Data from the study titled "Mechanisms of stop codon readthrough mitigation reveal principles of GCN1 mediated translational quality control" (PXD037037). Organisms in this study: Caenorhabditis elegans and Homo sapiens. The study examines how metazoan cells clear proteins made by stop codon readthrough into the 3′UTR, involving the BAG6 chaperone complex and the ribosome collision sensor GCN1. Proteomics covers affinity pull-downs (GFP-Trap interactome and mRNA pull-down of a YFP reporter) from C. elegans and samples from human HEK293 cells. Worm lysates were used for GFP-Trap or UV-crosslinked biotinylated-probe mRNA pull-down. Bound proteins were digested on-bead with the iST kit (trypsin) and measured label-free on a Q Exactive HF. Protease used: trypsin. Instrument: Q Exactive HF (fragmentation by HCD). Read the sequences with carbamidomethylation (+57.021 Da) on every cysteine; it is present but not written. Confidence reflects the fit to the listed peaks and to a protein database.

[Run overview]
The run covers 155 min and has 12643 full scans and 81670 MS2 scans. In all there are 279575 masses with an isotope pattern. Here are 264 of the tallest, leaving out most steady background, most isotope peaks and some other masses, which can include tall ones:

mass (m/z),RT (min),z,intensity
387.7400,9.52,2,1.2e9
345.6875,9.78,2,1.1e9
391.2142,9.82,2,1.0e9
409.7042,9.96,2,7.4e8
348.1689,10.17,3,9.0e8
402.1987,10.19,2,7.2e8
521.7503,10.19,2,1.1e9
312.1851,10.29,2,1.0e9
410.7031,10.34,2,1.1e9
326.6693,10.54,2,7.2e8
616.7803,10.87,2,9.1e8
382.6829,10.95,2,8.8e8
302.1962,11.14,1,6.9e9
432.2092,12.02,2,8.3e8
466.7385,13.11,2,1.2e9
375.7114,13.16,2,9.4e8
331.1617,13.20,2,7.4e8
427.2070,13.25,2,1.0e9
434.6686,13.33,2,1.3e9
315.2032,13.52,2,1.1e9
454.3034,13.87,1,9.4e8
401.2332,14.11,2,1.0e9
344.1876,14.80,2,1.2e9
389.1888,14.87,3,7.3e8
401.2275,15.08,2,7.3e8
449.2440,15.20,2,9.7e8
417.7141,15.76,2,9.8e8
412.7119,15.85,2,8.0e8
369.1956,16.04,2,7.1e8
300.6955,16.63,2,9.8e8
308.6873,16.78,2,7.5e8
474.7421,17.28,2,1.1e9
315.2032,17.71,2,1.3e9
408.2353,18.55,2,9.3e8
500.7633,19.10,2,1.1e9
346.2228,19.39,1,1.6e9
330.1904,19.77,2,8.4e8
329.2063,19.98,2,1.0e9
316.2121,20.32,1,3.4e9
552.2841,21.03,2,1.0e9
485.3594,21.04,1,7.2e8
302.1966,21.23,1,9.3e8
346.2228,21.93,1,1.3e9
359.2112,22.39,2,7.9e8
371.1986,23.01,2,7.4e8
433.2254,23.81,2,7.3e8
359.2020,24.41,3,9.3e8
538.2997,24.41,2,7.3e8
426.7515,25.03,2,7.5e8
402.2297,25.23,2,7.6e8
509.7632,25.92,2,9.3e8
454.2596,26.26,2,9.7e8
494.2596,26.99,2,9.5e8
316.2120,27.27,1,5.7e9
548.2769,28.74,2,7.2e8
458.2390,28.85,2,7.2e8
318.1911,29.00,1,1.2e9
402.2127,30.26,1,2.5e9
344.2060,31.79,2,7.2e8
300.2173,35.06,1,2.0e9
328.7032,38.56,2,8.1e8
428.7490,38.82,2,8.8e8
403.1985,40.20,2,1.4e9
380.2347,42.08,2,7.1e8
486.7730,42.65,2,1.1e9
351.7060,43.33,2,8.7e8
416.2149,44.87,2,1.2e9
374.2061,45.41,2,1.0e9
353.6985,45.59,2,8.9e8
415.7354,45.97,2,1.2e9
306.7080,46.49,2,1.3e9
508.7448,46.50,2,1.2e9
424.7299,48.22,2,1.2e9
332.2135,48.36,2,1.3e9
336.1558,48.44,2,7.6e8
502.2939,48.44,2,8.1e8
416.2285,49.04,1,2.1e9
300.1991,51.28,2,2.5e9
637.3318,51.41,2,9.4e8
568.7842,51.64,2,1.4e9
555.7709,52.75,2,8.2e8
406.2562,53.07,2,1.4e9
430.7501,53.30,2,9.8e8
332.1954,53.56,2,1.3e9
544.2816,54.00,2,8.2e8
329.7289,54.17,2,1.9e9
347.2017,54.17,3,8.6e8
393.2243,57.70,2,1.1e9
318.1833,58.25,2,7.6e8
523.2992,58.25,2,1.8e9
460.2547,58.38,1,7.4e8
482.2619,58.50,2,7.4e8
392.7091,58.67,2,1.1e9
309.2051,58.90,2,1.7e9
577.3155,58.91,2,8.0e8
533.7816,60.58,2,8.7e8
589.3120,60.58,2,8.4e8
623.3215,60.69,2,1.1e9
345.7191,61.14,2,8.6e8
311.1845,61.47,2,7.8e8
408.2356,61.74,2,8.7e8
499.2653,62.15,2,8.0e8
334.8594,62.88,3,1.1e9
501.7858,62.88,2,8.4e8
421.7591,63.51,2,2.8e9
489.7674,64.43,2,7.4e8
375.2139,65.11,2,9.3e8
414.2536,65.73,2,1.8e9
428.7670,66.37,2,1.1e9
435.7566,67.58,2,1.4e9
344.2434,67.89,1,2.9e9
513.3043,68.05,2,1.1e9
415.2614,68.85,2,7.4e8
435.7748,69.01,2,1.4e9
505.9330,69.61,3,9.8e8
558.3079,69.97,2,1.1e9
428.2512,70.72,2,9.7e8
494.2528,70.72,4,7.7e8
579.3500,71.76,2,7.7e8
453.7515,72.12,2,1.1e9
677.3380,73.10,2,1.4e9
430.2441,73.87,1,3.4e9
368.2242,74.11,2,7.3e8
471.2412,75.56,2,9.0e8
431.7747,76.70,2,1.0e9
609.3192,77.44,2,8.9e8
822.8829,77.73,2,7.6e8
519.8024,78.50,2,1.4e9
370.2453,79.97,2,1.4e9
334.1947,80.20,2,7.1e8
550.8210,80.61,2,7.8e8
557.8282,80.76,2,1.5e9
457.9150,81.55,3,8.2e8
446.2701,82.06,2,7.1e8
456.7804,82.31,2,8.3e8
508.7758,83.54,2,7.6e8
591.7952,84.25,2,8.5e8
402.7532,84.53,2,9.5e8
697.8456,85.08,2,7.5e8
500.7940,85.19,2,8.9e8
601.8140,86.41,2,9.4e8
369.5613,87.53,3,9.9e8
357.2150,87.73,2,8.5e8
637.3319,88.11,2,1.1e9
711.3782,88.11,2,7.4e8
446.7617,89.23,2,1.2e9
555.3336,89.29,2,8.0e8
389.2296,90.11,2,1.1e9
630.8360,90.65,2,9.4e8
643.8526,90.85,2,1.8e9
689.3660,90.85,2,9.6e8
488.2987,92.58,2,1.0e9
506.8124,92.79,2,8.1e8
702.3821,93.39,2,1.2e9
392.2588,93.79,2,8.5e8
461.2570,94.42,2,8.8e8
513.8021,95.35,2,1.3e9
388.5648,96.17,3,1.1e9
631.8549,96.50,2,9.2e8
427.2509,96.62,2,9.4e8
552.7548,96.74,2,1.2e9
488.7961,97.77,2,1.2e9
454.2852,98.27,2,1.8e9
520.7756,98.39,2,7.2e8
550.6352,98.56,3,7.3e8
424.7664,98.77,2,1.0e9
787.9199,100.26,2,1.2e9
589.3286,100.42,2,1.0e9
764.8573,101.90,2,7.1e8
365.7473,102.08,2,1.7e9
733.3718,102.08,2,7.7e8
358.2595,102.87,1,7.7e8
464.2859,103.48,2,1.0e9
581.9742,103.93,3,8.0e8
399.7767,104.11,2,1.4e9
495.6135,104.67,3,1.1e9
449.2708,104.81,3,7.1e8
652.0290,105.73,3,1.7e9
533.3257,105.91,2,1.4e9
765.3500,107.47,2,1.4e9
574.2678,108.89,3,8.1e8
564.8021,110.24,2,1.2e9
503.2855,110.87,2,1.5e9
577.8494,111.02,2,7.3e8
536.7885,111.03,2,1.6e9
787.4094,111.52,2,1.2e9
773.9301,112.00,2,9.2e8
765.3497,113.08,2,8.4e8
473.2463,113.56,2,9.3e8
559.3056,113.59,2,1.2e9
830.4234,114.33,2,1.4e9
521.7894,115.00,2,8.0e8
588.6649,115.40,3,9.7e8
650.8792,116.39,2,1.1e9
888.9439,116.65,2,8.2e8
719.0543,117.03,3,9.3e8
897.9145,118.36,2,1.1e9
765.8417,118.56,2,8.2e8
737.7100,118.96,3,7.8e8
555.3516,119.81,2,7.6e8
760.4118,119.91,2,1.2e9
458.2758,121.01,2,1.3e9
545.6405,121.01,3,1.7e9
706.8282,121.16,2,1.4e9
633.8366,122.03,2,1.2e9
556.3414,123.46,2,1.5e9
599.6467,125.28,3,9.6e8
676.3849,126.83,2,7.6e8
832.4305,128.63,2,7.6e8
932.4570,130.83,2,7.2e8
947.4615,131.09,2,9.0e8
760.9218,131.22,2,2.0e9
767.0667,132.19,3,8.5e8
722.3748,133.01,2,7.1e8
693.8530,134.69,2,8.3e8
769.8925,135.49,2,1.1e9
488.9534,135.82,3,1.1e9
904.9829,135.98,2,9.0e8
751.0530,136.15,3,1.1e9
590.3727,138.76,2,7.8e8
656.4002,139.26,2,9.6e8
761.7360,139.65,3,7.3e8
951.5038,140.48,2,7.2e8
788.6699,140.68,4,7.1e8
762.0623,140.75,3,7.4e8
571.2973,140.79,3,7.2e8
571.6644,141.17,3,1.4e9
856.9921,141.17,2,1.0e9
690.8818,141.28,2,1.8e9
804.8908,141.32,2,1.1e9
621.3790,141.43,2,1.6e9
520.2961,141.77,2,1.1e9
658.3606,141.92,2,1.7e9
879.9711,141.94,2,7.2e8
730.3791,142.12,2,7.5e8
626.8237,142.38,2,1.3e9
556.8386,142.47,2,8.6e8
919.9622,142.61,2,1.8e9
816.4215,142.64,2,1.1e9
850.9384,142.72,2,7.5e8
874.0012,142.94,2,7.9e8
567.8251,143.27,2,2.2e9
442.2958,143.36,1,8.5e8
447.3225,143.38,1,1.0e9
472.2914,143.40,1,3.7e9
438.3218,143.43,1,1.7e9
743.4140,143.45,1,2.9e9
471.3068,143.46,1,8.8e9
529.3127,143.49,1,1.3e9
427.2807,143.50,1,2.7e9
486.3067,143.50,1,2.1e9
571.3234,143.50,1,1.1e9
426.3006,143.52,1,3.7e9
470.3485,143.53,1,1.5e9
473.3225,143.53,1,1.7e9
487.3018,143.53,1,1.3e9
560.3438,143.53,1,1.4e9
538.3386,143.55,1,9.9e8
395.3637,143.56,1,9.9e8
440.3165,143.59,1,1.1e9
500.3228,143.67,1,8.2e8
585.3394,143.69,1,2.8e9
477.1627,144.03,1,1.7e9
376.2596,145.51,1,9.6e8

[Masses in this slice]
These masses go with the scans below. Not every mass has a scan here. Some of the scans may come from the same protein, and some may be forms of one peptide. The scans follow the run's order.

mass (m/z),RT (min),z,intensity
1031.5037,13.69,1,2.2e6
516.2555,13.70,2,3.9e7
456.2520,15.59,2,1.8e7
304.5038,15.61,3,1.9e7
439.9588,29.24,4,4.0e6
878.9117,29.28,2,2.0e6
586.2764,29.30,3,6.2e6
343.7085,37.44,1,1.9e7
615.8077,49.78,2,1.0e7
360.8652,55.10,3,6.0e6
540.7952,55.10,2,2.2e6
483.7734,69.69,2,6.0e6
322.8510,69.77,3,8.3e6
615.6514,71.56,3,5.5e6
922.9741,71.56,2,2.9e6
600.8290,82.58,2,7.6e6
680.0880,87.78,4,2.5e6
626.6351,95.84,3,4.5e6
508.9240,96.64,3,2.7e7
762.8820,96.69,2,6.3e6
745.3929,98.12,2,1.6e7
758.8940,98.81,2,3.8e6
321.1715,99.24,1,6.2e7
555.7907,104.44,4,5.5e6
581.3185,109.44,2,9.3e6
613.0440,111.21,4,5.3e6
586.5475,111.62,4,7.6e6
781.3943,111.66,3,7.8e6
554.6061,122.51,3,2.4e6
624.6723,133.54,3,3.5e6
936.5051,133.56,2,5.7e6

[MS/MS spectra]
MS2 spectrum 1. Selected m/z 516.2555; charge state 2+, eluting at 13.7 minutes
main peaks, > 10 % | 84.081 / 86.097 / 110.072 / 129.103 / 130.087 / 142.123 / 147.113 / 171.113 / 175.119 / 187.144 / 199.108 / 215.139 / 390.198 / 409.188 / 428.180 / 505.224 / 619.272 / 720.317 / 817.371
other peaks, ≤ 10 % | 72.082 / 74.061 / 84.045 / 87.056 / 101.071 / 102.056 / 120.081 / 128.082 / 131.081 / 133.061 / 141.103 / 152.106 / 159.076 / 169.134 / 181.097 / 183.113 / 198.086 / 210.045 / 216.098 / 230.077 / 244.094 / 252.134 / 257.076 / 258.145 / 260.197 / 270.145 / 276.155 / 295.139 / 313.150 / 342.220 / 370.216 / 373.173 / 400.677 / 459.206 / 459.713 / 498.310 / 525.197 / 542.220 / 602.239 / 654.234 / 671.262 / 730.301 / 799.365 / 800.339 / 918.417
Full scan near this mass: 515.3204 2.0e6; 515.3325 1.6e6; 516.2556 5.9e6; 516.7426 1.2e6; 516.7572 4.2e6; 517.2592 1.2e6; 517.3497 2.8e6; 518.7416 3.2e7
Annotation: 147.113 y1 | 276.155 y2 | 390.198 y3 | 505.224 y4 | 619.272 y5 | 720.317 y6 | 817.371 y7 | 409.188 y7^2 | 918.417 y8 | 459.713 y8^2 | 215.139 b2 | 129.103 y1-H2O | 130.087 y1-NH3 | 258.145 y2-H2O | 373.173 y3-NH3 | 602.239 y5-NH3 | 799.365 y7-H2O | 800.339 y7-NH3 | 400.677 y7-NH3^2 | 187.144 a2 | 171.113 int(TP-CO) | 181.097 int(TP-H2O) | 198.086 int(TN-H2O) | 199.108 int(TP) | 216.098 int(TN) | 230.077 int(ND) | 244.094 int(NE) | 295.139 int(PTN-H2O) | 313.150 int(PTN) | 428.180 int(PTND) | 542.220 int(PTNDN) | 671.262 int(PTNDNE) | 74.061 imm T | 84.045 imm E-H2O | 84.081 imm K-NH3 | 86.097 imm L/I | 87.056 imm N | 102.056 imm E
Best match: ITPTNDNEK (near certain, 99%)

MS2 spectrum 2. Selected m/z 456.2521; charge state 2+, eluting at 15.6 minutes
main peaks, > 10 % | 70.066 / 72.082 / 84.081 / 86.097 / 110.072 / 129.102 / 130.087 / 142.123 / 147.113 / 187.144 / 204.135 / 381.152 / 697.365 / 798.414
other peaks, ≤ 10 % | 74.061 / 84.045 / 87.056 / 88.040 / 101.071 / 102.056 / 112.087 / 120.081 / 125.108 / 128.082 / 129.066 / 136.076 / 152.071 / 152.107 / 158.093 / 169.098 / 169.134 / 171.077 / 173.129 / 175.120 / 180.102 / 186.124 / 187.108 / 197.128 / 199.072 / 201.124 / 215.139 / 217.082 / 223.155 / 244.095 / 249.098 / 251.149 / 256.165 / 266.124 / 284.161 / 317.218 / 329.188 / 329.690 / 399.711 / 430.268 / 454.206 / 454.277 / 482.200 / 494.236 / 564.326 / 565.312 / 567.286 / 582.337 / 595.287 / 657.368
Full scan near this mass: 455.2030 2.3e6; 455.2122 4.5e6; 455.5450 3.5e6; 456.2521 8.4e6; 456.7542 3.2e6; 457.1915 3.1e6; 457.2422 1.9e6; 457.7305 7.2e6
Annotation: 147.113 y1 | 204.135 y2 | 317.218 y3 | 454.277 y4 | 582.337 y5 | 697.365 y6 | 798.414 y7 | 399.711 y7^2 | 215.139 b2 | 595.287 b5 | 129.102 y1-H2O | 130.087 y1-NH3 | 186.124 y2-H2O | 187.108 y2-NH3 | 565.312 y5-NH3 | 197.128 b2-H2O | 187.144 a2 | 567.286 a5 | 199.072 int(TD-H2O) | 217.082 int(TD) | 223.155 int(HL-CO) | 244.095 int(DQ) | 251.149 int(HL) | 266.124 int(QH) | 381.152 int(DQH) | 482.200 int(TDQH) | 494.236 int(DQHL) | 74.061 imm T | 84.045 imm Q-NH3 | 84.081 imm K-NH3 | 86.097 imm L/I | 88.040 imm D | 101.071 imm Q | 110.072 imm H
Best match: LTDQHLGK (near certain, 99%)

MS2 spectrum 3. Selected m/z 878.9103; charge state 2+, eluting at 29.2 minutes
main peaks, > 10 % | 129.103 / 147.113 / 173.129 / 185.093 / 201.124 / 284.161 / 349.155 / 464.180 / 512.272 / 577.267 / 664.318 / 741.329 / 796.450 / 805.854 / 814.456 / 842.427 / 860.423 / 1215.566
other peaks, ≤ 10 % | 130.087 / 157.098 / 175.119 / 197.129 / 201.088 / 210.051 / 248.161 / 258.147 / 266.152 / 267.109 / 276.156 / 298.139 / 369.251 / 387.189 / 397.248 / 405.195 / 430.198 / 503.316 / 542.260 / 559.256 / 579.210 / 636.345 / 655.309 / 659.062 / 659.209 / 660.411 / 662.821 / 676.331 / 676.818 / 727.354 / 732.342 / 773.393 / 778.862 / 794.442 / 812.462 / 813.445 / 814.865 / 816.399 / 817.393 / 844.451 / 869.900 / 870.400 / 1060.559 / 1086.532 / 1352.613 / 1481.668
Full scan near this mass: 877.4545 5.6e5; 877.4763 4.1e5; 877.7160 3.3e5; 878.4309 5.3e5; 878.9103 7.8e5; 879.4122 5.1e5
Annotation: 147.113 y1 | 276.156 y2 | 405.195 y3 | 542.260 y4 | 664.318 y11^2 | 778.862 y13^2 | 201.124 b2 | 430.198 b4 | 1086.532 b10 | 1215.566 b11 | 1352.613 b12 | 676.818 b12^2 | 1481.668 b13 | 741.329 b13^2 | 805.854 b14^2 | 129.103 y1-H2O | 130.087 y1-NH3 | 258.147 y2-H2O | 387.189 y3-H2O | 655.309 y11-H2O^2 | 298.139 b3-NH3 | 732.342 b13-H2O^2 | 173.129 a2 | 869.900 precursor-H2O^2 | 870.400 precursor-NH3^2
Best match: SLNDANDRLSEHEEK (near certain, 99%)

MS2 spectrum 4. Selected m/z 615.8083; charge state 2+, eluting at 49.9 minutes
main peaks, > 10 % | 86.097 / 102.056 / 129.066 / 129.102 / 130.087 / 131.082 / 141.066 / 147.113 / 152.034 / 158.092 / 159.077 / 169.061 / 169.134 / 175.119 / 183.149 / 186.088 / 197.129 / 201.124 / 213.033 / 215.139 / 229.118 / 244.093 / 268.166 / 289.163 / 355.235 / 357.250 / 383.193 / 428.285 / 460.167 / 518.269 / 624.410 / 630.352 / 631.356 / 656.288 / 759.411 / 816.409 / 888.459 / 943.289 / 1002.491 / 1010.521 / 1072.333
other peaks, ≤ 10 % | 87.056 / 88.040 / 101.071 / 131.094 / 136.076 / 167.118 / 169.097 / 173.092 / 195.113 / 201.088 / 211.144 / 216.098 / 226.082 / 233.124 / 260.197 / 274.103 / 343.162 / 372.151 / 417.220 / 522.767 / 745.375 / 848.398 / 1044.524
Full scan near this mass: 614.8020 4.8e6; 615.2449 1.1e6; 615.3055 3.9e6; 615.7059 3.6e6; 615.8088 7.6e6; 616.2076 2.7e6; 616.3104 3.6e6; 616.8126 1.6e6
Annotation: 175.119 y1 | 289.163 y3 | 417.220 y4 | 518.269 y5 | 631.356 y6 | 759.411 y7 | 888.459 y8 | 1002.491 y9 | 229.118 b2 | 343.162 b3 | 158.092 y1-NH3 | 88.040 a1 | 201.124 a2 | 372.151 int(NEQ) | 86.097 imm L/I | 87.056 imm N | 101.071 imm Q | 102.056 imm E
Best match: DINEQITQGGR (near certain, 99%)

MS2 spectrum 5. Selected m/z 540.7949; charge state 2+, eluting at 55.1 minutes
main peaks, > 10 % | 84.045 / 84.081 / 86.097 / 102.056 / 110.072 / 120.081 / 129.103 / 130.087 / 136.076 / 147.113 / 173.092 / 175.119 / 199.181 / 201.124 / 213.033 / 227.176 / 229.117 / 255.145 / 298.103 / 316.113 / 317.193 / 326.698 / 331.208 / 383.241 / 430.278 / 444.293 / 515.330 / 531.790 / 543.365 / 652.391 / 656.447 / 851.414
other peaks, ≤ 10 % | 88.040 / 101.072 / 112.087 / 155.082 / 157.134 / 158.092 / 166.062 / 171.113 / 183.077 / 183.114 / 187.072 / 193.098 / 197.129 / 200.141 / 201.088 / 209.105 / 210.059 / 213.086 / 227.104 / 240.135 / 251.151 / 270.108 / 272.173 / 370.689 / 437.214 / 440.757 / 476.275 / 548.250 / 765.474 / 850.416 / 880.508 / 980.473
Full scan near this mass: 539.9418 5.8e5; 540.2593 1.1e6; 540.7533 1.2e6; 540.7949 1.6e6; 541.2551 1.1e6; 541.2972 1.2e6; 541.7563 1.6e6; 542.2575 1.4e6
Annotation: 175.119 y1 | 331.208 y3 | 444.293 y4 | 515.330 y5 | 652.391 y6 | 326.698 y6^2 | 765.474 y7 | 383.241 y7^2 | 880.508 y8 | 440.757 y8^2 | 476.275 y9^2 | 201.088 b2 | 316.113 b3 | 158.092 y1-NH3 | 183.077 b2-H2O | 298.103 b3-H2O | 548.250 b5-H2O | 102.056 a1 | 173.092 a2 | 531.790 precursor-H2O^2 | 171.113 int(LG) | 187.072 int(AD) | 201.124 int(DI-CO) | 209.105 int(HA) | 229.117 int(DI) | 251.151 int(IH) | 437.214 int(ADIH) | 84.045 imm E-H2O | 86.097 imm L/I | 88.040 imm D | 110.072 imm H | 112.087 imm R-NH3
Best match: EADIHALGVR (near certain, 99%)

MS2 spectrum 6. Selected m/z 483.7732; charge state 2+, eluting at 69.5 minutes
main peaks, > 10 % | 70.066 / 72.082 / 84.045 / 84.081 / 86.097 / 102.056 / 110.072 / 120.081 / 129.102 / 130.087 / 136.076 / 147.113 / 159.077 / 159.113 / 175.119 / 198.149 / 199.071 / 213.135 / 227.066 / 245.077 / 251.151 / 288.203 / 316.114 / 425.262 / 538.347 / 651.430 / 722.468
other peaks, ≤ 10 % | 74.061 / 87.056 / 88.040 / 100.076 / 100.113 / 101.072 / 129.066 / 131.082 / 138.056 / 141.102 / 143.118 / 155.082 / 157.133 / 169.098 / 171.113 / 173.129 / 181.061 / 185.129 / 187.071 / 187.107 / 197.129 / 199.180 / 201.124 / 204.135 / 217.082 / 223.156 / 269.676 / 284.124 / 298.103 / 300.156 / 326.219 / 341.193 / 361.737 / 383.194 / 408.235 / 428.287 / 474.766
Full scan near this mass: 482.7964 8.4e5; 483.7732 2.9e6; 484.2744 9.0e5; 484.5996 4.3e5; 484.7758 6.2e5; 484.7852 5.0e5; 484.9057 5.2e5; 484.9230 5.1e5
Annotation: 175.119 y1 | 288.203 y2 | 425.262 y3 | 538.347 y4 | 269.676 y4^2 | 651.430 y5 | 326.219 y5^2 | 722.468 y6 | 361.737 y6^2 | 245.077 b2 | 316.114 b3 | 408.235 y3-NH3 | 227.066 b2-H2O | 298.103 b3-H2O | 102.056 a1 | 217.082 a2 | 474.766 precursor-H2O^2 | 157.133 int(AL-CO) | 159.077 int(DA-CO) | 185.129 int(AL) | 187.071 int(DA) | 223.156 int(LH-CO) | 251.151 int(LH) | 300.156 int(DAL) | 84.045 imm E-H2O | 86.097 imm L/I | 88.040 imm D | 110.072 imm H
Best match: EDALLHLR (near certain, 99%)

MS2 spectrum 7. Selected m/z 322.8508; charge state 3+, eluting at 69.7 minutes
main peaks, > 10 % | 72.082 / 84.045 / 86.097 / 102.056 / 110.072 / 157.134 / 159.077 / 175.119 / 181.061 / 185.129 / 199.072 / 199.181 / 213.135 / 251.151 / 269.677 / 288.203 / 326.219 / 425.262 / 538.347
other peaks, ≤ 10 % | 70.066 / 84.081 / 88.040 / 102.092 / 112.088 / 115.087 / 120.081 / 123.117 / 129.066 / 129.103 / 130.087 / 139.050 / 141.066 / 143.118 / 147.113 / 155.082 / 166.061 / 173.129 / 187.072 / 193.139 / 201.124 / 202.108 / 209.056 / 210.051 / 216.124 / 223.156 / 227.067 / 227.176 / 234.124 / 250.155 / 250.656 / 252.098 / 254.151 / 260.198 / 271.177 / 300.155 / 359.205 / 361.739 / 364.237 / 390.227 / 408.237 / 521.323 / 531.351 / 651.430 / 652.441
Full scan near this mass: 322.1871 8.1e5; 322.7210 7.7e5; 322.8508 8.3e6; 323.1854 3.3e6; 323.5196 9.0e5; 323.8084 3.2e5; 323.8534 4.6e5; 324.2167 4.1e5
Same neutral mass as scan 6, in a different charge state and at about the same time. Recurring here: that scan's y1, y2, y3, y4, y4^2, y5, y5^2 and y6^2.
Annotation: 175.119 y1 | 288.203 y2 | 425.262 y3 | 213.135 y3^2 | 538.347 y4 | 269.677 y4^2 | 651.430 y5 | 326.219 y5^2 | 361.739 y6^2 | 271.177 y2-NH3 | 408.237 y3-NH3 | 521.323 y4-NH3 | 227.067 b2-H2O | 102.056 a1 | 157.134 int(AL-CO) | 159.077 int(DA-CO) | 185.129 int(AL) | 187.072 int(DA) | 199.181 int(LL-CO) | 223.156 int(LH-CO) | 227.176 int(LL) | 251.151 int(LH) | 300.155 int(DAL) | 364.237 int(LLH) | 84.045 imm E-H2O | 86.097 imm L/I | 88.040 imm D | 110.072 imm H | 112.088 imm R-NH3
Best match: EDALLHLR (near certain, 99%)

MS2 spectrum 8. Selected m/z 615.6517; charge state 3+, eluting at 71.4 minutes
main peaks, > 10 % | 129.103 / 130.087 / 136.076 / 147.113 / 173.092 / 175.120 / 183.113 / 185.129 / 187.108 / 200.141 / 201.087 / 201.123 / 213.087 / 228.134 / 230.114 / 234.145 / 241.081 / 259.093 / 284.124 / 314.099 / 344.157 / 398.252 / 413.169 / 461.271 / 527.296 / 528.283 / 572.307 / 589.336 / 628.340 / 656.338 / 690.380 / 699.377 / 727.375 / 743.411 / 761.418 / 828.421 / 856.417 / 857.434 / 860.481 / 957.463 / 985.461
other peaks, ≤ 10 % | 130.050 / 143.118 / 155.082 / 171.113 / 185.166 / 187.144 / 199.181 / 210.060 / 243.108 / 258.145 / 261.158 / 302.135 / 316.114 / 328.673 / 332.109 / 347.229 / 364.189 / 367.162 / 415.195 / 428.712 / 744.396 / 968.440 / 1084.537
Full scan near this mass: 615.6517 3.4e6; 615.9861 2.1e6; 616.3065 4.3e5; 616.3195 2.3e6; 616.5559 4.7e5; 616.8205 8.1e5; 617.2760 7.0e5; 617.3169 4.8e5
Annotation: 147.113 y1 | 234.145 y2 | 347.229 y3 | 461.271 y4 | 589.336 y5 | 690.380 y6 | 761.418 y7 | 860.481 y8 | 398.252 b3 | 527.296 b4 | 656.338 b5 | 328.673 b5^2 | 727.375 b6 | 364.189 b6^2 | 856.417 b7 | 428.712 b7^2 | 985.461 b8 | 1084.537 b9 | 129.103 y1-H2O | 130.087 y1-NH3 | 572.307 y5-NH3 | 743.411 y7-H2O | 744.396 y7-NH3 | 968.440 b8-NH3 | 628.340 a5 | 699.377 a6 | 828.421 a7 | 957.463 a8 | 143.118 int(VA-CO) | 155.082 int(AT-H2O) | 171.113 int(VA) | 173.092 int(AT) | 183.113 int(LS-H2O) | 200.141 int(NL-CO) | 201.087 int(EA) | 201.123 int(LS) | 228.134 int(NL) | 230.114 int(TQ) | 241.081 int(EE-H2O) | 243.108 int(QN) | 259.093 int(EE) | 344.157 int(TQN) | 415.195 int(ATQN)
Best match: RQIEEAEEVATQNLSK (near certain, 99%)

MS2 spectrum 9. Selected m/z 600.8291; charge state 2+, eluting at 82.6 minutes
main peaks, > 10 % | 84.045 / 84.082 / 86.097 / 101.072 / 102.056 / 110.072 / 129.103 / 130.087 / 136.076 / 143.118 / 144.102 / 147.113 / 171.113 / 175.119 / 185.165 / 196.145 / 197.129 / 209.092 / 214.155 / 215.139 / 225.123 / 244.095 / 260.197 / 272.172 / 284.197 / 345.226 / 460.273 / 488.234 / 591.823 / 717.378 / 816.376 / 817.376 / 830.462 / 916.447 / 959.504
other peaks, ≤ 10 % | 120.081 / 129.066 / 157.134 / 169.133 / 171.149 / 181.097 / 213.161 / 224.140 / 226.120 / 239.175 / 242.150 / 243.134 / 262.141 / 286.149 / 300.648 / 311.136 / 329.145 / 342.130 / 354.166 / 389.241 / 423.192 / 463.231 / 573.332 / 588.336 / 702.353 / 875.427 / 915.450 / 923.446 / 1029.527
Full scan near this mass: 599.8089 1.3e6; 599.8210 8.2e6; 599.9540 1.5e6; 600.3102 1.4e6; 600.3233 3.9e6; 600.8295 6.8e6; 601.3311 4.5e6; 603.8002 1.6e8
Annotation: 147.113 y1 | 260.197 y2 | 389.241 y3 | 460.273 y4 | 588.336 y5 | 717.378 y6 | 830.462 y7 | 959.504 y8 | 242.150 b2 | 129.103 y1-H2O | 130.087 y1-NH3 | 224.140 b2-H2O | 225.123 b2-NH3 | 354.166 b3-NH3 | 923.446 b8-H2O | 101.072 a1 | 214.155 a2 | 591.823 precursor-H2O^2 | 311.136 int(EQA-H2O) | 329.145 int(EQA) | 84.045 imm E-H2O | 84.082 imm K-NH3 | 86.097 imm L/I | 102.056 imm E
Best match: QLEIEQAELK (near certain, 99%)

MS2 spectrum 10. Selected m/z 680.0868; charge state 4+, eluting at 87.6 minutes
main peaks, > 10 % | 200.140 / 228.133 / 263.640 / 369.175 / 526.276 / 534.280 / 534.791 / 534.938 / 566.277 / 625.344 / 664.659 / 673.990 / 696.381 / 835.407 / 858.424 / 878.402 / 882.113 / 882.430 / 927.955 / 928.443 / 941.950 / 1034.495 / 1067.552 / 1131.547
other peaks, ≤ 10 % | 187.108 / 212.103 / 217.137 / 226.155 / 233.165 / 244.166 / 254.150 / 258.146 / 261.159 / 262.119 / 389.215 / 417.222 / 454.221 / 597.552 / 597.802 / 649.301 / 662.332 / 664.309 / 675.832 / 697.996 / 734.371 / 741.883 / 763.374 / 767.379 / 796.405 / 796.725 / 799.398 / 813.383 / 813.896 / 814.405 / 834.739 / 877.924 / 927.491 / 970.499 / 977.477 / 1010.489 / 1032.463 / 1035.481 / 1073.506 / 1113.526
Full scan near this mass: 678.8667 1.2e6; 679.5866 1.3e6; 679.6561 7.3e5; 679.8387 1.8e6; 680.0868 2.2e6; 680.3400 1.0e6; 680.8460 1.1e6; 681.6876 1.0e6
Annotation: 389.215 y3 | 526.276 y4 | 263.640 y4^2 | 625.344 y5 | 696.381 y6 | 417.222 y7^2 | 534.938 y13^3 | 734.371 y18^3 | 796.405 y20^3 | 834.739 y21^3 | 858.424 y22^3 | 882.113 y23^3 | 1113.526 b11 | 813.383 b15^2 | 941.950 b17^2 | 1010.489 b18^2 | 673.990 b18^3 | 1073.506 y9-NH3 | 767.379 b8-NH3 | 597.802 b12-H2O^2 | 675.832 b13-H2O^2
Best match: AAADADRLAEEVRQEQEHAVHVDR selected as M+2 (very likely, 90%); AAADADRLAEEVRQ[Deamidated]EQEHAVHVDR selected as M+1 (long shot, 5%)
The extra dalton could be deamidation or an isotope peak.

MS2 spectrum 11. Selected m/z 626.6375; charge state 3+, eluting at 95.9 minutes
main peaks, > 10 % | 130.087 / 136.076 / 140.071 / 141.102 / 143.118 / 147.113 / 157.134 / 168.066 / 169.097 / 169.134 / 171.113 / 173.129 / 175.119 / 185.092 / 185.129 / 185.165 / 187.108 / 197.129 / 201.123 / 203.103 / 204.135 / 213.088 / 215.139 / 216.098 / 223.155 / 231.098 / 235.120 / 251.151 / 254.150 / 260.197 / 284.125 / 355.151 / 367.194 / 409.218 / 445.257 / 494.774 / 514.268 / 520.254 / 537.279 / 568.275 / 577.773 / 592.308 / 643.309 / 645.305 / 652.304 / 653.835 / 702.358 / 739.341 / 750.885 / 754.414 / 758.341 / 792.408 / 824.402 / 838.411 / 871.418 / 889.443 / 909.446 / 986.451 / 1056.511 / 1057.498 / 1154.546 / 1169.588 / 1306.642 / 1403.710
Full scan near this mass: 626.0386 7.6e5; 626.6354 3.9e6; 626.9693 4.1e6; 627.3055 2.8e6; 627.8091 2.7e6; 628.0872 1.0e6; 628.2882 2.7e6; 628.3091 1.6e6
Annotation: 175.119 y1 | 409.218 y3 | 537.279 y4 | 652.304 y5 | 739.341 y6 | 838.411 y7 | 909.446 y8 | 1056.511 y9 | 1169.588 y10 | 1306.642 y11 | 653.835 y11^2 | 1403.710 y12 | 702.358 y12^2 | 750.885 y13^2 | 824.402 y14^2 | 231.098 b2 | 355.151 b6^2 | 520.254 y4-NH3 | 792.408 y14-CH4SO^2 | 213.088 b2-H2O | 645.305 b6-CH4SO | 203.103 a2 | 143.118 int(AV-CO) | 169.097 int(VS-H2O) | 171.113 int(AV) | 187.108 int(VS) | 223.155 int(HL-CO) | 235.120 int(PH) | 251.151 int(HL) | 445.257 int(PPHL) | 136.076 imm Y
Best match: TEM[Oxidation]PPHLFAVSDQAYR (near certain, 99%)

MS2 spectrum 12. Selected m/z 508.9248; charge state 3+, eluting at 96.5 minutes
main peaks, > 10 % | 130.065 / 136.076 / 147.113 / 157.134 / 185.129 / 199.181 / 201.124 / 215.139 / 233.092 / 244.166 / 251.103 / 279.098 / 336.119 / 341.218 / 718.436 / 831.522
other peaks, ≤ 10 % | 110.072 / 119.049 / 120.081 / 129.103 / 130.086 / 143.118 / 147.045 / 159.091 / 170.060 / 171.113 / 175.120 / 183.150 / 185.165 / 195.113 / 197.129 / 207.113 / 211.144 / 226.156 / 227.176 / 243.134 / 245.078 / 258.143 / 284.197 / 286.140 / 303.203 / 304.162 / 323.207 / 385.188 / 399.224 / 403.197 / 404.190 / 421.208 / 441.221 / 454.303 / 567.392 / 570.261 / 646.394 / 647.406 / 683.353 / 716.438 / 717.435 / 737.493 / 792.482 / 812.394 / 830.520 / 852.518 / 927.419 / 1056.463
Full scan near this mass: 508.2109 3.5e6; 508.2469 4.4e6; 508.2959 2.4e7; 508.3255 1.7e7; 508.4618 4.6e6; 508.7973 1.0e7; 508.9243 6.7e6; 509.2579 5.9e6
Annotation: 175.120 y1 | 304.162 y2 | 441.221 y3 | 570.261 y4 | 683.353 y5 | 812.394 y6 | 927.419 y7 | 1056.463 y8 | 227.176 b2 | 199.181 a2 | 110.072 imm H
Best match: IIEIEDELEHER (very likely, 90%)

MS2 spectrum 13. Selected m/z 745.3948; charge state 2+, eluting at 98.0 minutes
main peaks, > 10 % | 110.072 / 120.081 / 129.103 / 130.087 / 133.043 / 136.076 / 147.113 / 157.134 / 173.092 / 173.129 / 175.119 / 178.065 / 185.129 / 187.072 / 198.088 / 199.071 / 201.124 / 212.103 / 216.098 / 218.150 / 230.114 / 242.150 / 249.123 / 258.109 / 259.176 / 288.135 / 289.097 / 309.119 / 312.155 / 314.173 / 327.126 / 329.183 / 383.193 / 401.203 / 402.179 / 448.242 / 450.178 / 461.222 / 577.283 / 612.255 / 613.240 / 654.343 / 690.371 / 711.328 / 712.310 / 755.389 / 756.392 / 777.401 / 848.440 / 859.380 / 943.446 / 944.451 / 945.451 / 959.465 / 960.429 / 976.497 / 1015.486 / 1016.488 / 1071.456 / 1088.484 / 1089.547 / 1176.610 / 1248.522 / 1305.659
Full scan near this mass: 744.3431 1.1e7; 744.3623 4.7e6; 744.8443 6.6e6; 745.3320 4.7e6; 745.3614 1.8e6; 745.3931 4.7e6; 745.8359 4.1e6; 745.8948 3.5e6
Annotation: 147.113 y1 | 218.150 y2 | 448.242 y4 | 577.283 y5 | 690.371 y6 | 777.401 y7 | 848.440 y8 | 976.497 y9 | 1176.610 y11 | 1305.659 y12 | 185.129 b2 | 314.173 b3 | 401.203 b4 | 129.103 y1-H2O | 130.087 y1-NH3 | 201.124 y2-NH3 | 329.183 y3-H2O | 959.465 y9-NH3 | 383.193 b4-H2O | 157.134 a2
Best match: ALESIQASLETEAK (near certain, 99%)

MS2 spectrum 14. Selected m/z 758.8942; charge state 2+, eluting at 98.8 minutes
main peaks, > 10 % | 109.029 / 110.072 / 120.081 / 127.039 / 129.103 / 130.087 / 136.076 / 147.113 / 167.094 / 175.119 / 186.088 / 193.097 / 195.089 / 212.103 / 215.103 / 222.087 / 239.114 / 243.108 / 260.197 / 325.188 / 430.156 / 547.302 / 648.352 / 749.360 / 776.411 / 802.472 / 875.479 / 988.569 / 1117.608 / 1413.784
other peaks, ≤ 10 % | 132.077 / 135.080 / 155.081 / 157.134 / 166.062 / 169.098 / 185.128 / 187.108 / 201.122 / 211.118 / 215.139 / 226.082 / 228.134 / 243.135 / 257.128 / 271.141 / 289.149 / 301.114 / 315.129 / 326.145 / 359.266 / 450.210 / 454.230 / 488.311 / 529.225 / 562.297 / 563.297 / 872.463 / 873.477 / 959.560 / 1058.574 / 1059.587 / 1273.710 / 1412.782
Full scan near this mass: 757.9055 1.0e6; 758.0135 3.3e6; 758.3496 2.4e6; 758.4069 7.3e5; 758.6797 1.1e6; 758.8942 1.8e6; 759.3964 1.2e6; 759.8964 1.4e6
Annotation: 175.119 y1 | 547.302 y5 | 648.352 y6 | 776.411 y7 | 875.479 y8 | 988.569 y9 | 1117.608 y10 | 215.103 b2 | 529.225 b5 | 187.108 a2 | 301.114 int(DGQ) | 315.129 int(GQE) | 430.156 int(DGQE)
Best match: VDGQEIVQTGAIMR (near certain, 99%)

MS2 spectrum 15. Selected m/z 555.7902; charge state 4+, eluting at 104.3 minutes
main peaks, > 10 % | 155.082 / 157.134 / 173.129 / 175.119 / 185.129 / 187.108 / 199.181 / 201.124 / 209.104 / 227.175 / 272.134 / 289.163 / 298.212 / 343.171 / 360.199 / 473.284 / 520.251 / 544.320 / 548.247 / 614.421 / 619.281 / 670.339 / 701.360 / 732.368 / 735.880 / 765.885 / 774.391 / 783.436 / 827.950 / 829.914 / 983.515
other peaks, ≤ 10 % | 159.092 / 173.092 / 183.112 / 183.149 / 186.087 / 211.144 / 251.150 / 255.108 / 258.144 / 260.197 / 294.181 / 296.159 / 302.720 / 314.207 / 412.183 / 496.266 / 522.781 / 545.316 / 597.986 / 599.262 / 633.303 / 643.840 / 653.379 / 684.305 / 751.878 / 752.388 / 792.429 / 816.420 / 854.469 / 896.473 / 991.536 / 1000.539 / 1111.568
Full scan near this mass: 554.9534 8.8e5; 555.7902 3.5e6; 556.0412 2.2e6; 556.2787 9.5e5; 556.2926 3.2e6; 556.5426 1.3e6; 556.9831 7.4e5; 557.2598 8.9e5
Annotation: 175.119 y1 | 289.163 y2 | 360.199 y3 | 473.284 y4 | 544.320 y5 | 735.880 y13^2 | 792.429 y14^2 | 827.950 y15^2 | 896.473 y16^2 | 597.986 y16^3 | 272.134 y2-NH3 | 343.171 y3-NH3 | 548.247 b5-H2O | 619.281 b6-H2O | 732.368 b7-H2O | 522.781 b10-H2O^2 | 643.840 b12-H2O^2 | 701.360 b13-H2O^2 | 765.885 b14-H2O^2 | 829.914 b15-H2O^2 | 173.092 a2 | 157.134 int(AL-CO) | 185.129 int(AL) | 186.087 int(AN) | 209.104 int(HA) | 251.150 int(IH)
Best match: EADIHALGVRIEDEQALANR (very likely, 90%)

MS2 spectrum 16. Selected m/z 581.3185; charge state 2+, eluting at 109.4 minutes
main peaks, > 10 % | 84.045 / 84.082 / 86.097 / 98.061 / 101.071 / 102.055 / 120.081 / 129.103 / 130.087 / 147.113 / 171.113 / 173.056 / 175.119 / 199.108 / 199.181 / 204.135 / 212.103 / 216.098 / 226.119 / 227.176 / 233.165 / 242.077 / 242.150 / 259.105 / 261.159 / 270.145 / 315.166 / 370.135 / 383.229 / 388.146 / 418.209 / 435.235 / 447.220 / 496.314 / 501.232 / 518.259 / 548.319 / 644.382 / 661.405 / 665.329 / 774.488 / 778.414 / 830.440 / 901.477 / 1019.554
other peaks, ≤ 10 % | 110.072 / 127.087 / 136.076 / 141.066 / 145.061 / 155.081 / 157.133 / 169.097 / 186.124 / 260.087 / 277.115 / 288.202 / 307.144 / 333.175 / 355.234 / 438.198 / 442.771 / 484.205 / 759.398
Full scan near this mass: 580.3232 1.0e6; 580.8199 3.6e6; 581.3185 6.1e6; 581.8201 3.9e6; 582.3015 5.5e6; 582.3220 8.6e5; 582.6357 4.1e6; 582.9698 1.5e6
Annotation: 175.119 y1 | 288.202 y2 | 644.382 y5 | 759.398 y6 | 830.440 y7 | 901.477 y8 | 261.159 b2 | 518.259 b5 | 233.165 a2 | 84.045 imm E-H2O | 86.097 imm L/I | 102.055 imm E | 120.081 imm F
Best match: FLAADLNEIR (very likely, 85%); none of these (long shot, 15%)

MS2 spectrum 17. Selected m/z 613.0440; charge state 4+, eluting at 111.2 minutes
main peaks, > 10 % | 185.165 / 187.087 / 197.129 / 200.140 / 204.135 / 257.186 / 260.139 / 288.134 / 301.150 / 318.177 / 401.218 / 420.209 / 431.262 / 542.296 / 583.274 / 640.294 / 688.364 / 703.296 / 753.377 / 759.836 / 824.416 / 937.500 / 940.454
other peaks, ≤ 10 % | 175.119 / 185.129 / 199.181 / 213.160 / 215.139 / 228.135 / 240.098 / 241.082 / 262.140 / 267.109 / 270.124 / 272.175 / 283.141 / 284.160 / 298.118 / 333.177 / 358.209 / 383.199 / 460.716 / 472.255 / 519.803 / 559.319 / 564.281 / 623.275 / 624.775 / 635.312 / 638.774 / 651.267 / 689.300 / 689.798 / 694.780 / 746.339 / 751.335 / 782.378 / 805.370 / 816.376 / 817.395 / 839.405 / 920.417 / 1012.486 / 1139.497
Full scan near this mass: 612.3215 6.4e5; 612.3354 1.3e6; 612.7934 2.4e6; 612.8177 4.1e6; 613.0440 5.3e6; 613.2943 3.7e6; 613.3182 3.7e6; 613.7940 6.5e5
Annotation: 204.135 y2 | 318.177 y3 | 431.262 y4 | 559.319 y5 | 688.364 y6 | 228.135 b2 | 623.275 b5 | 638.774 b10^2 | 703.296 b11^2 | 759.836 b12^2 | 816.376 b13^2 | 301.150 y3-NH3 | 542.296 y5-NH3 | 694.780 b11-NH3^2 | 200.140 a2
Best match: NLEHELDQCHELLEEQINGK selected as M+1 (near certain, 99%)

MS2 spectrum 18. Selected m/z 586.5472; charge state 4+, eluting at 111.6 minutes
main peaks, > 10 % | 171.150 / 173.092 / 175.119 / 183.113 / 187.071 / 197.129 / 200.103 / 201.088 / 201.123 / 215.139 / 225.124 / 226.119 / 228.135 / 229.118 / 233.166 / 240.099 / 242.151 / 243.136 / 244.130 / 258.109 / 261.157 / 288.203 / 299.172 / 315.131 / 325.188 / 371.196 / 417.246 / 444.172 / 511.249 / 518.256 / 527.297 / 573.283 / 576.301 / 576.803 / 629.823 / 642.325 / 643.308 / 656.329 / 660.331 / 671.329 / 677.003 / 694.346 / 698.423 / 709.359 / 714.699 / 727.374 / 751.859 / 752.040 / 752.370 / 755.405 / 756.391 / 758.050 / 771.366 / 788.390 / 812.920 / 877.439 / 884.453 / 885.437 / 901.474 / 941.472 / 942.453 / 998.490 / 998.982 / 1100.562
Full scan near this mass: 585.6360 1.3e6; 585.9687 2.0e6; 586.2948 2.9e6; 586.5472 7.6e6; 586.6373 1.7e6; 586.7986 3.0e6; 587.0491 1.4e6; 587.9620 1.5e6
Annotation: 261.157 y2 | 518.256 y4 | 573.283 y9^2 | 629.823 y10^2 | 694.346 y11^2 | 751.859 y12^2 | 677.003 y16^3 | 714.699 y17^3 | 201.088 b2 | 727.374 b6 | 656.329 b11^2 | 244.130 y2-NH3 | 884.453 y7-H2O | 885.437 y7-NH3 | 942.453 y15-NH3^2 | 709.359 b6-H2O | 173.092 a2 | 371.196 int(ELQ) | 527.297 int(ELQR)
Best match: AELQRELDELNERLDEQNK selected as M+1 (near certain, 99%)

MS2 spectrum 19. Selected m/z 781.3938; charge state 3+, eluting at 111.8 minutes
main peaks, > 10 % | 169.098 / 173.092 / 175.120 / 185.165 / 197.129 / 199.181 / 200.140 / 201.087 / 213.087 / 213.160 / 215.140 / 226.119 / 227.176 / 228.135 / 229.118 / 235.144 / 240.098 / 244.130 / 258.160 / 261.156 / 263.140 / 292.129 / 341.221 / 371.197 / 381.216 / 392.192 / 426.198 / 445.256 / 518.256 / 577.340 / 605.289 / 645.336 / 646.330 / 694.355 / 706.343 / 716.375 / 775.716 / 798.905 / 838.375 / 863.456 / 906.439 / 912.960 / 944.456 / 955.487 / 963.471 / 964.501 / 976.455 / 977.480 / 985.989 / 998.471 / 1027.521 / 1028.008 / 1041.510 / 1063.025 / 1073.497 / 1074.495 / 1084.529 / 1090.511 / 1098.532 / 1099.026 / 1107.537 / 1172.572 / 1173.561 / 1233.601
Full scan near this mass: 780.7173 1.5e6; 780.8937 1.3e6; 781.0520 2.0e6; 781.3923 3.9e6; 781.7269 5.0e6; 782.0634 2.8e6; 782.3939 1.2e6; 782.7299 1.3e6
Annotation: 261.156 y2 | 518.256 y4 | 201.087 b2 | 955.487 b8 | 1084.529 b9 | 798.905 b13^2 | 912.960 b15^2 | 977.480 b16^2 | 1041.510 b17^2 | 1098.532 b18^2 | 244.130 y2-NH3 | 1063.025 y17-NH3^2 | 173.092 a2 | 775.716 precursor-NH3^3 | 1099.026 b18^2 13C
Best match: AELQRELDELNERLDEQNK (very likely, 90%)

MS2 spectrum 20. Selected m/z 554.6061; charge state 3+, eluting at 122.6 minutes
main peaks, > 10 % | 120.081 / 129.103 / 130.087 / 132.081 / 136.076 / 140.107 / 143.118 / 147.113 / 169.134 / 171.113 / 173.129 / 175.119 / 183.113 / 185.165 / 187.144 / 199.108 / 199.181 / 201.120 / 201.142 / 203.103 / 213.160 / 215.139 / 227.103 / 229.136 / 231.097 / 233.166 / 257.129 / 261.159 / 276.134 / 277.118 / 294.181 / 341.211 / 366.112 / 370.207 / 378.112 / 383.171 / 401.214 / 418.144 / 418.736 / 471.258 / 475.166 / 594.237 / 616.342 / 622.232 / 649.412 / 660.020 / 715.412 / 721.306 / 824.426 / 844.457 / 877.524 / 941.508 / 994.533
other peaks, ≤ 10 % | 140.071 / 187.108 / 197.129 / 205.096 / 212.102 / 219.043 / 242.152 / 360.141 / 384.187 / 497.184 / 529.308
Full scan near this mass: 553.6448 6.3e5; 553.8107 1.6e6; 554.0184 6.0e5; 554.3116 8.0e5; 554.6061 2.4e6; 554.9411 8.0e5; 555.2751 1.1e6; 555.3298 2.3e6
Annotation: nothing assigned
Best match: no reliable match

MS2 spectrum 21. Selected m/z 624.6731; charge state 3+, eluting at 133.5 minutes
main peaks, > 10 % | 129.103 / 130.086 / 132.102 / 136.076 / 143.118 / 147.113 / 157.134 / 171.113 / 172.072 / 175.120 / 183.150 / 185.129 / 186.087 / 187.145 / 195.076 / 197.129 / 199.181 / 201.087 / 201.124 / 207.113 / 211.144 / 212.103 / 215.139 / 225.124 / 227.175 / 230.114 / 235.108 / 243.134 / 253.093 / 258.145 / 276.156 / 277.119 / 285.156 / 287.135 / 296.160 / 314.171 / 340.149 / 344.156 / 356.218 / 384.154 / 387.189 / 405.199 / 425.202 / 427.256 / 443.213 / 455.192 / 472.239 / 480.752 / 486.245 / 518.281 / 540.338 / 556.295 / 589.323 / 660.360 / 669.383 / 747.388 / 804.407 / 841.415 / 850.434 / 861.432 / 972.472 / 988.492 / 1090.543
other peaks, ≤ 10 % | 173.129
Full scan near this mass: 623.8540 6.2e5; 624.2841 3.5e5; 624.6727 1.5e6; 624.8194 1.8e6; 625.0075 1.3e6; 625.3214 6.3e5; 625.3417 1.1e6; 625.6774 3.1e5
Annotation: 147.113 y1 | 276.156 y2 | 405.199 y3 | 518.281 y4 | 589.323 y5 | 660.360 y6 | 747.388 y7 | 804.407 y8 | 861.432 y9 | 1090.543 y11 | 227.175 b2 | 356.218 b3 | 427.256 b4 | 540.338 b5 | 669.383 b6 | 129.103 y1-H2O | 130.086 y1-NH3 | 258.145 y2-H2O | 387.189 y3-H2O | 972.472 y10-NH3 | 486.245 y10-H2O^2 | 199.181 a2 | 157.134 int(AL-CO) | 185.129 int(AL) | 186.087 int(QG) | 187.145 int(LT-CO) | 197.129 int(LT-H2O) | 201.087 int(EA) | 212.103 int(TQ-H2O) | 215.139 int(LT) | 225.124 int(LE-H2O) | 230.114 int(TQ) | 243.134 int(LE) | 287.135 int(TQG) | 296.160 int(LEA-H2O) | 314.171 int(LEA) | 344.156 int(TQGG) | 443.213 int(EALE) | 472.239 int(ELTQ)
Best match: LLEALELTQGGSAAIEEK (near certain, 99%)

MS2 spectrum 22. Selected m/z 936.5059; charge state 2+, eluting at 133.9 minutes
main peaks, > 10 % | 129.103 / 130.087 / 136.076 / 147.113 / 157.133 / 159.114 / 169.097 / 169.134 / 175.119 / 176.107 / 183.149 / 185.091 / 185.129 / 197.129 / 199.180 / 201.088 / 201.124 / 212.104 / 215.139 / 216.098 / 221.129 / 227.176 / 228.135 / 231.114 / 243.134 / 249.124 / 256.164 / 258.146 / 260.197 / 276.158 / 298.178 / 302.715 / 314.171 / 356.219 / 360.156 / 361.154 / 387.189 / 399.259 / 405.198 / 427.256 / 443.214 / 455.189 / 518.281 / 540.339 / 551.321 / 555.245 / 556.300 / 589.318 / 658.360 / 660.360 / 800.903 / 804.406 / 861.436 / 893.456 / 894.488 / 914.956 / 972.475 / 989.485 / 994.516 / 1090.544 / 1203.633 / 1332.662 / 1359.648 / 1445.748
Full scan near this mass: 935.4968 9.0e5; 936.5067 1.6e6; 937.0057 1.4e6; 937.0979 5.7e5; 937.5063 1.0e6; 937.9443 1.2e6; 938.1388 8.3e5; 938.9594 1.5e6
Same neutral mass as scan 21, at another charge and at about the same time. Recurring here: scan 21's y2, y3, y4, y5, y6, y8, y9 and y11.
Annotation: 147.113 y1 | 276.158 y2 | 405.198 y3 | 518.281 y4 | 589.318 y5 | 660.360 y6 | 804.406 y8 | 861.436 y9 | 989.485 y10 | 1090.544 y11 | 1203.633 y12 | 1332.662 y13 | 1445.748 y14 | 227.176 b2 | 356.219 b3 | 427.256 b4 | 540.339 b5 | 129.103 y1-H2O | 130.087 y1-NH3 | 258.146 y2-H2O | 387.189 y3-H2O | 972.475 y10-NH3 | 199.180 a2 | 399.259 a4 | 157.133 int(AL-CO) | 185.129 int(AL) | 197.129 int(LT-H2O) | 201.088 int(EA) | 215.139 int(LT) | 216.098 int(GSA) | 243.134 int(LE) | 256.164 int(AAI) | 314.171 int(LEA) | 443.214 int(EALE)
Best match: LLEALELTQGGSAAIEEK (near certain, 99%)

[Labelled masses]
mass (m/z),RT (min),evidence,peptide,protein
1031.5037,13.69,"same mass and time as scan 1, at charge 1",ITPTNDNEK,rmd-2
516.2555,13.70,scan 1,ITPTNDNEK,rmd-2
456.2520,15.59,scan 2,LTDQHLGK,myo-1
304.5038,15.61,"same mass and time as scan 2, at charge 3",LTDQHLGK,myo-1
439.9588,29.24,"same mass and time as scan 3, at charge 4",SLNDANDRLSEHEEK,myo-1
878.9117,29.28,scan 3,SLNDANDRLSEHEEK,myo-1
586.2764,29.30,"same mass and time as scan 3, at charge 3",SLNDANDRLSEHEEK,myo-1
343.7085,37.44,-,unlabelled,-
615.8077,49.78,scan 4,DINEQITQGGR,myo-1
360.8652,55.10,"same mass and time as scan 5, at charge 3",EADIHALGVR,myo-1
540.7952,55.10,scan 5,EADIHALGVR,myo-1
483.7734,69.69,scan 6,EDALLHLR,rmd-2
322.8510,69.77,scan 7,EDALLHLR,rmd-2
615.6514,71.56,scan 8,RQIEEAEEVATQNLSK,myo-1
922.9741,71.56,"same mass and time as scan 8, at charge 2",RQIEEAEEVATQNLSK,myo-1
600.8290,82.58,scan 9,QLEIEQAELK,myo-1
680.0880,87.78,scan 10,AAADADRLAEEVRQEQEHAVHVDR selected as M+2,myo-1
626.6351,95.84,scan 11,TEM[Oxidation]PPHLFAVSDQAYR,myo-1
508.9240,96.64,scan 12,IIEIEDELEHER,myo-1
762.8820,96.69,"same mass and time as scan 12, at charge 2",IIEIEDELEHER,myo-1
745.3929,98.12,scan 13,ALESIQASLETEAK,myo-1
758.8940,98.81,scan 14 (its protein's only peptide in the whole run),VDGQEIVQTGAIMR,gst-10 (rests on one peptide)
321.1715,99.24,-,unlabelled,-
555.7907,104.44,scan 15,EADIHALGVRIEDEQALANR,myo-1
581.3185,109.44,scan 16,FLAADLNEIR,fat-5
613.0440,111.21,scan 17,NLEHELDQCHELLEEQINGK selected as M+1,myo-1
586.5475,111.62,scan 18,AELQRELDELNERLDEQNK selected as M+1,myo-1
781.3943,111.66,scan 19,AELQRELDELNERLDEQNK,myo-1
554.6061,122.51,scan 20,unlabelled,-
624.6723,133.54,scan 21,LLEALELTQGGSAAIEEK,myo-1
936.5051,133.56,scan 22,LLEALELTQGGSAAIEEK,myo-1

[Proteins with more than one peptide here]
- Scans 1, 6 and 7: 2 peptides of TPR_REGION domain-containing protein (rmd-2, Q8MQB5). These scans cover residues 273-280 and 357-365 of its 378 residues.
- Scans 2, 3, 4, 5, 8, 9, 10, 11, 12, 13, 15, 17, 18, 19, 21 and 22: 14 peptides of Myosin-1 (myo-1, P02567). These scans cover residues 147-162, 551-558, 894-911, 925-939, 1091-1110, 1122-1133, 1144-1162, 1342-1361, 1518-1528, 1600-1613, 1708-1717, 1765-1788 and 1887-1902 of its 1938 residues.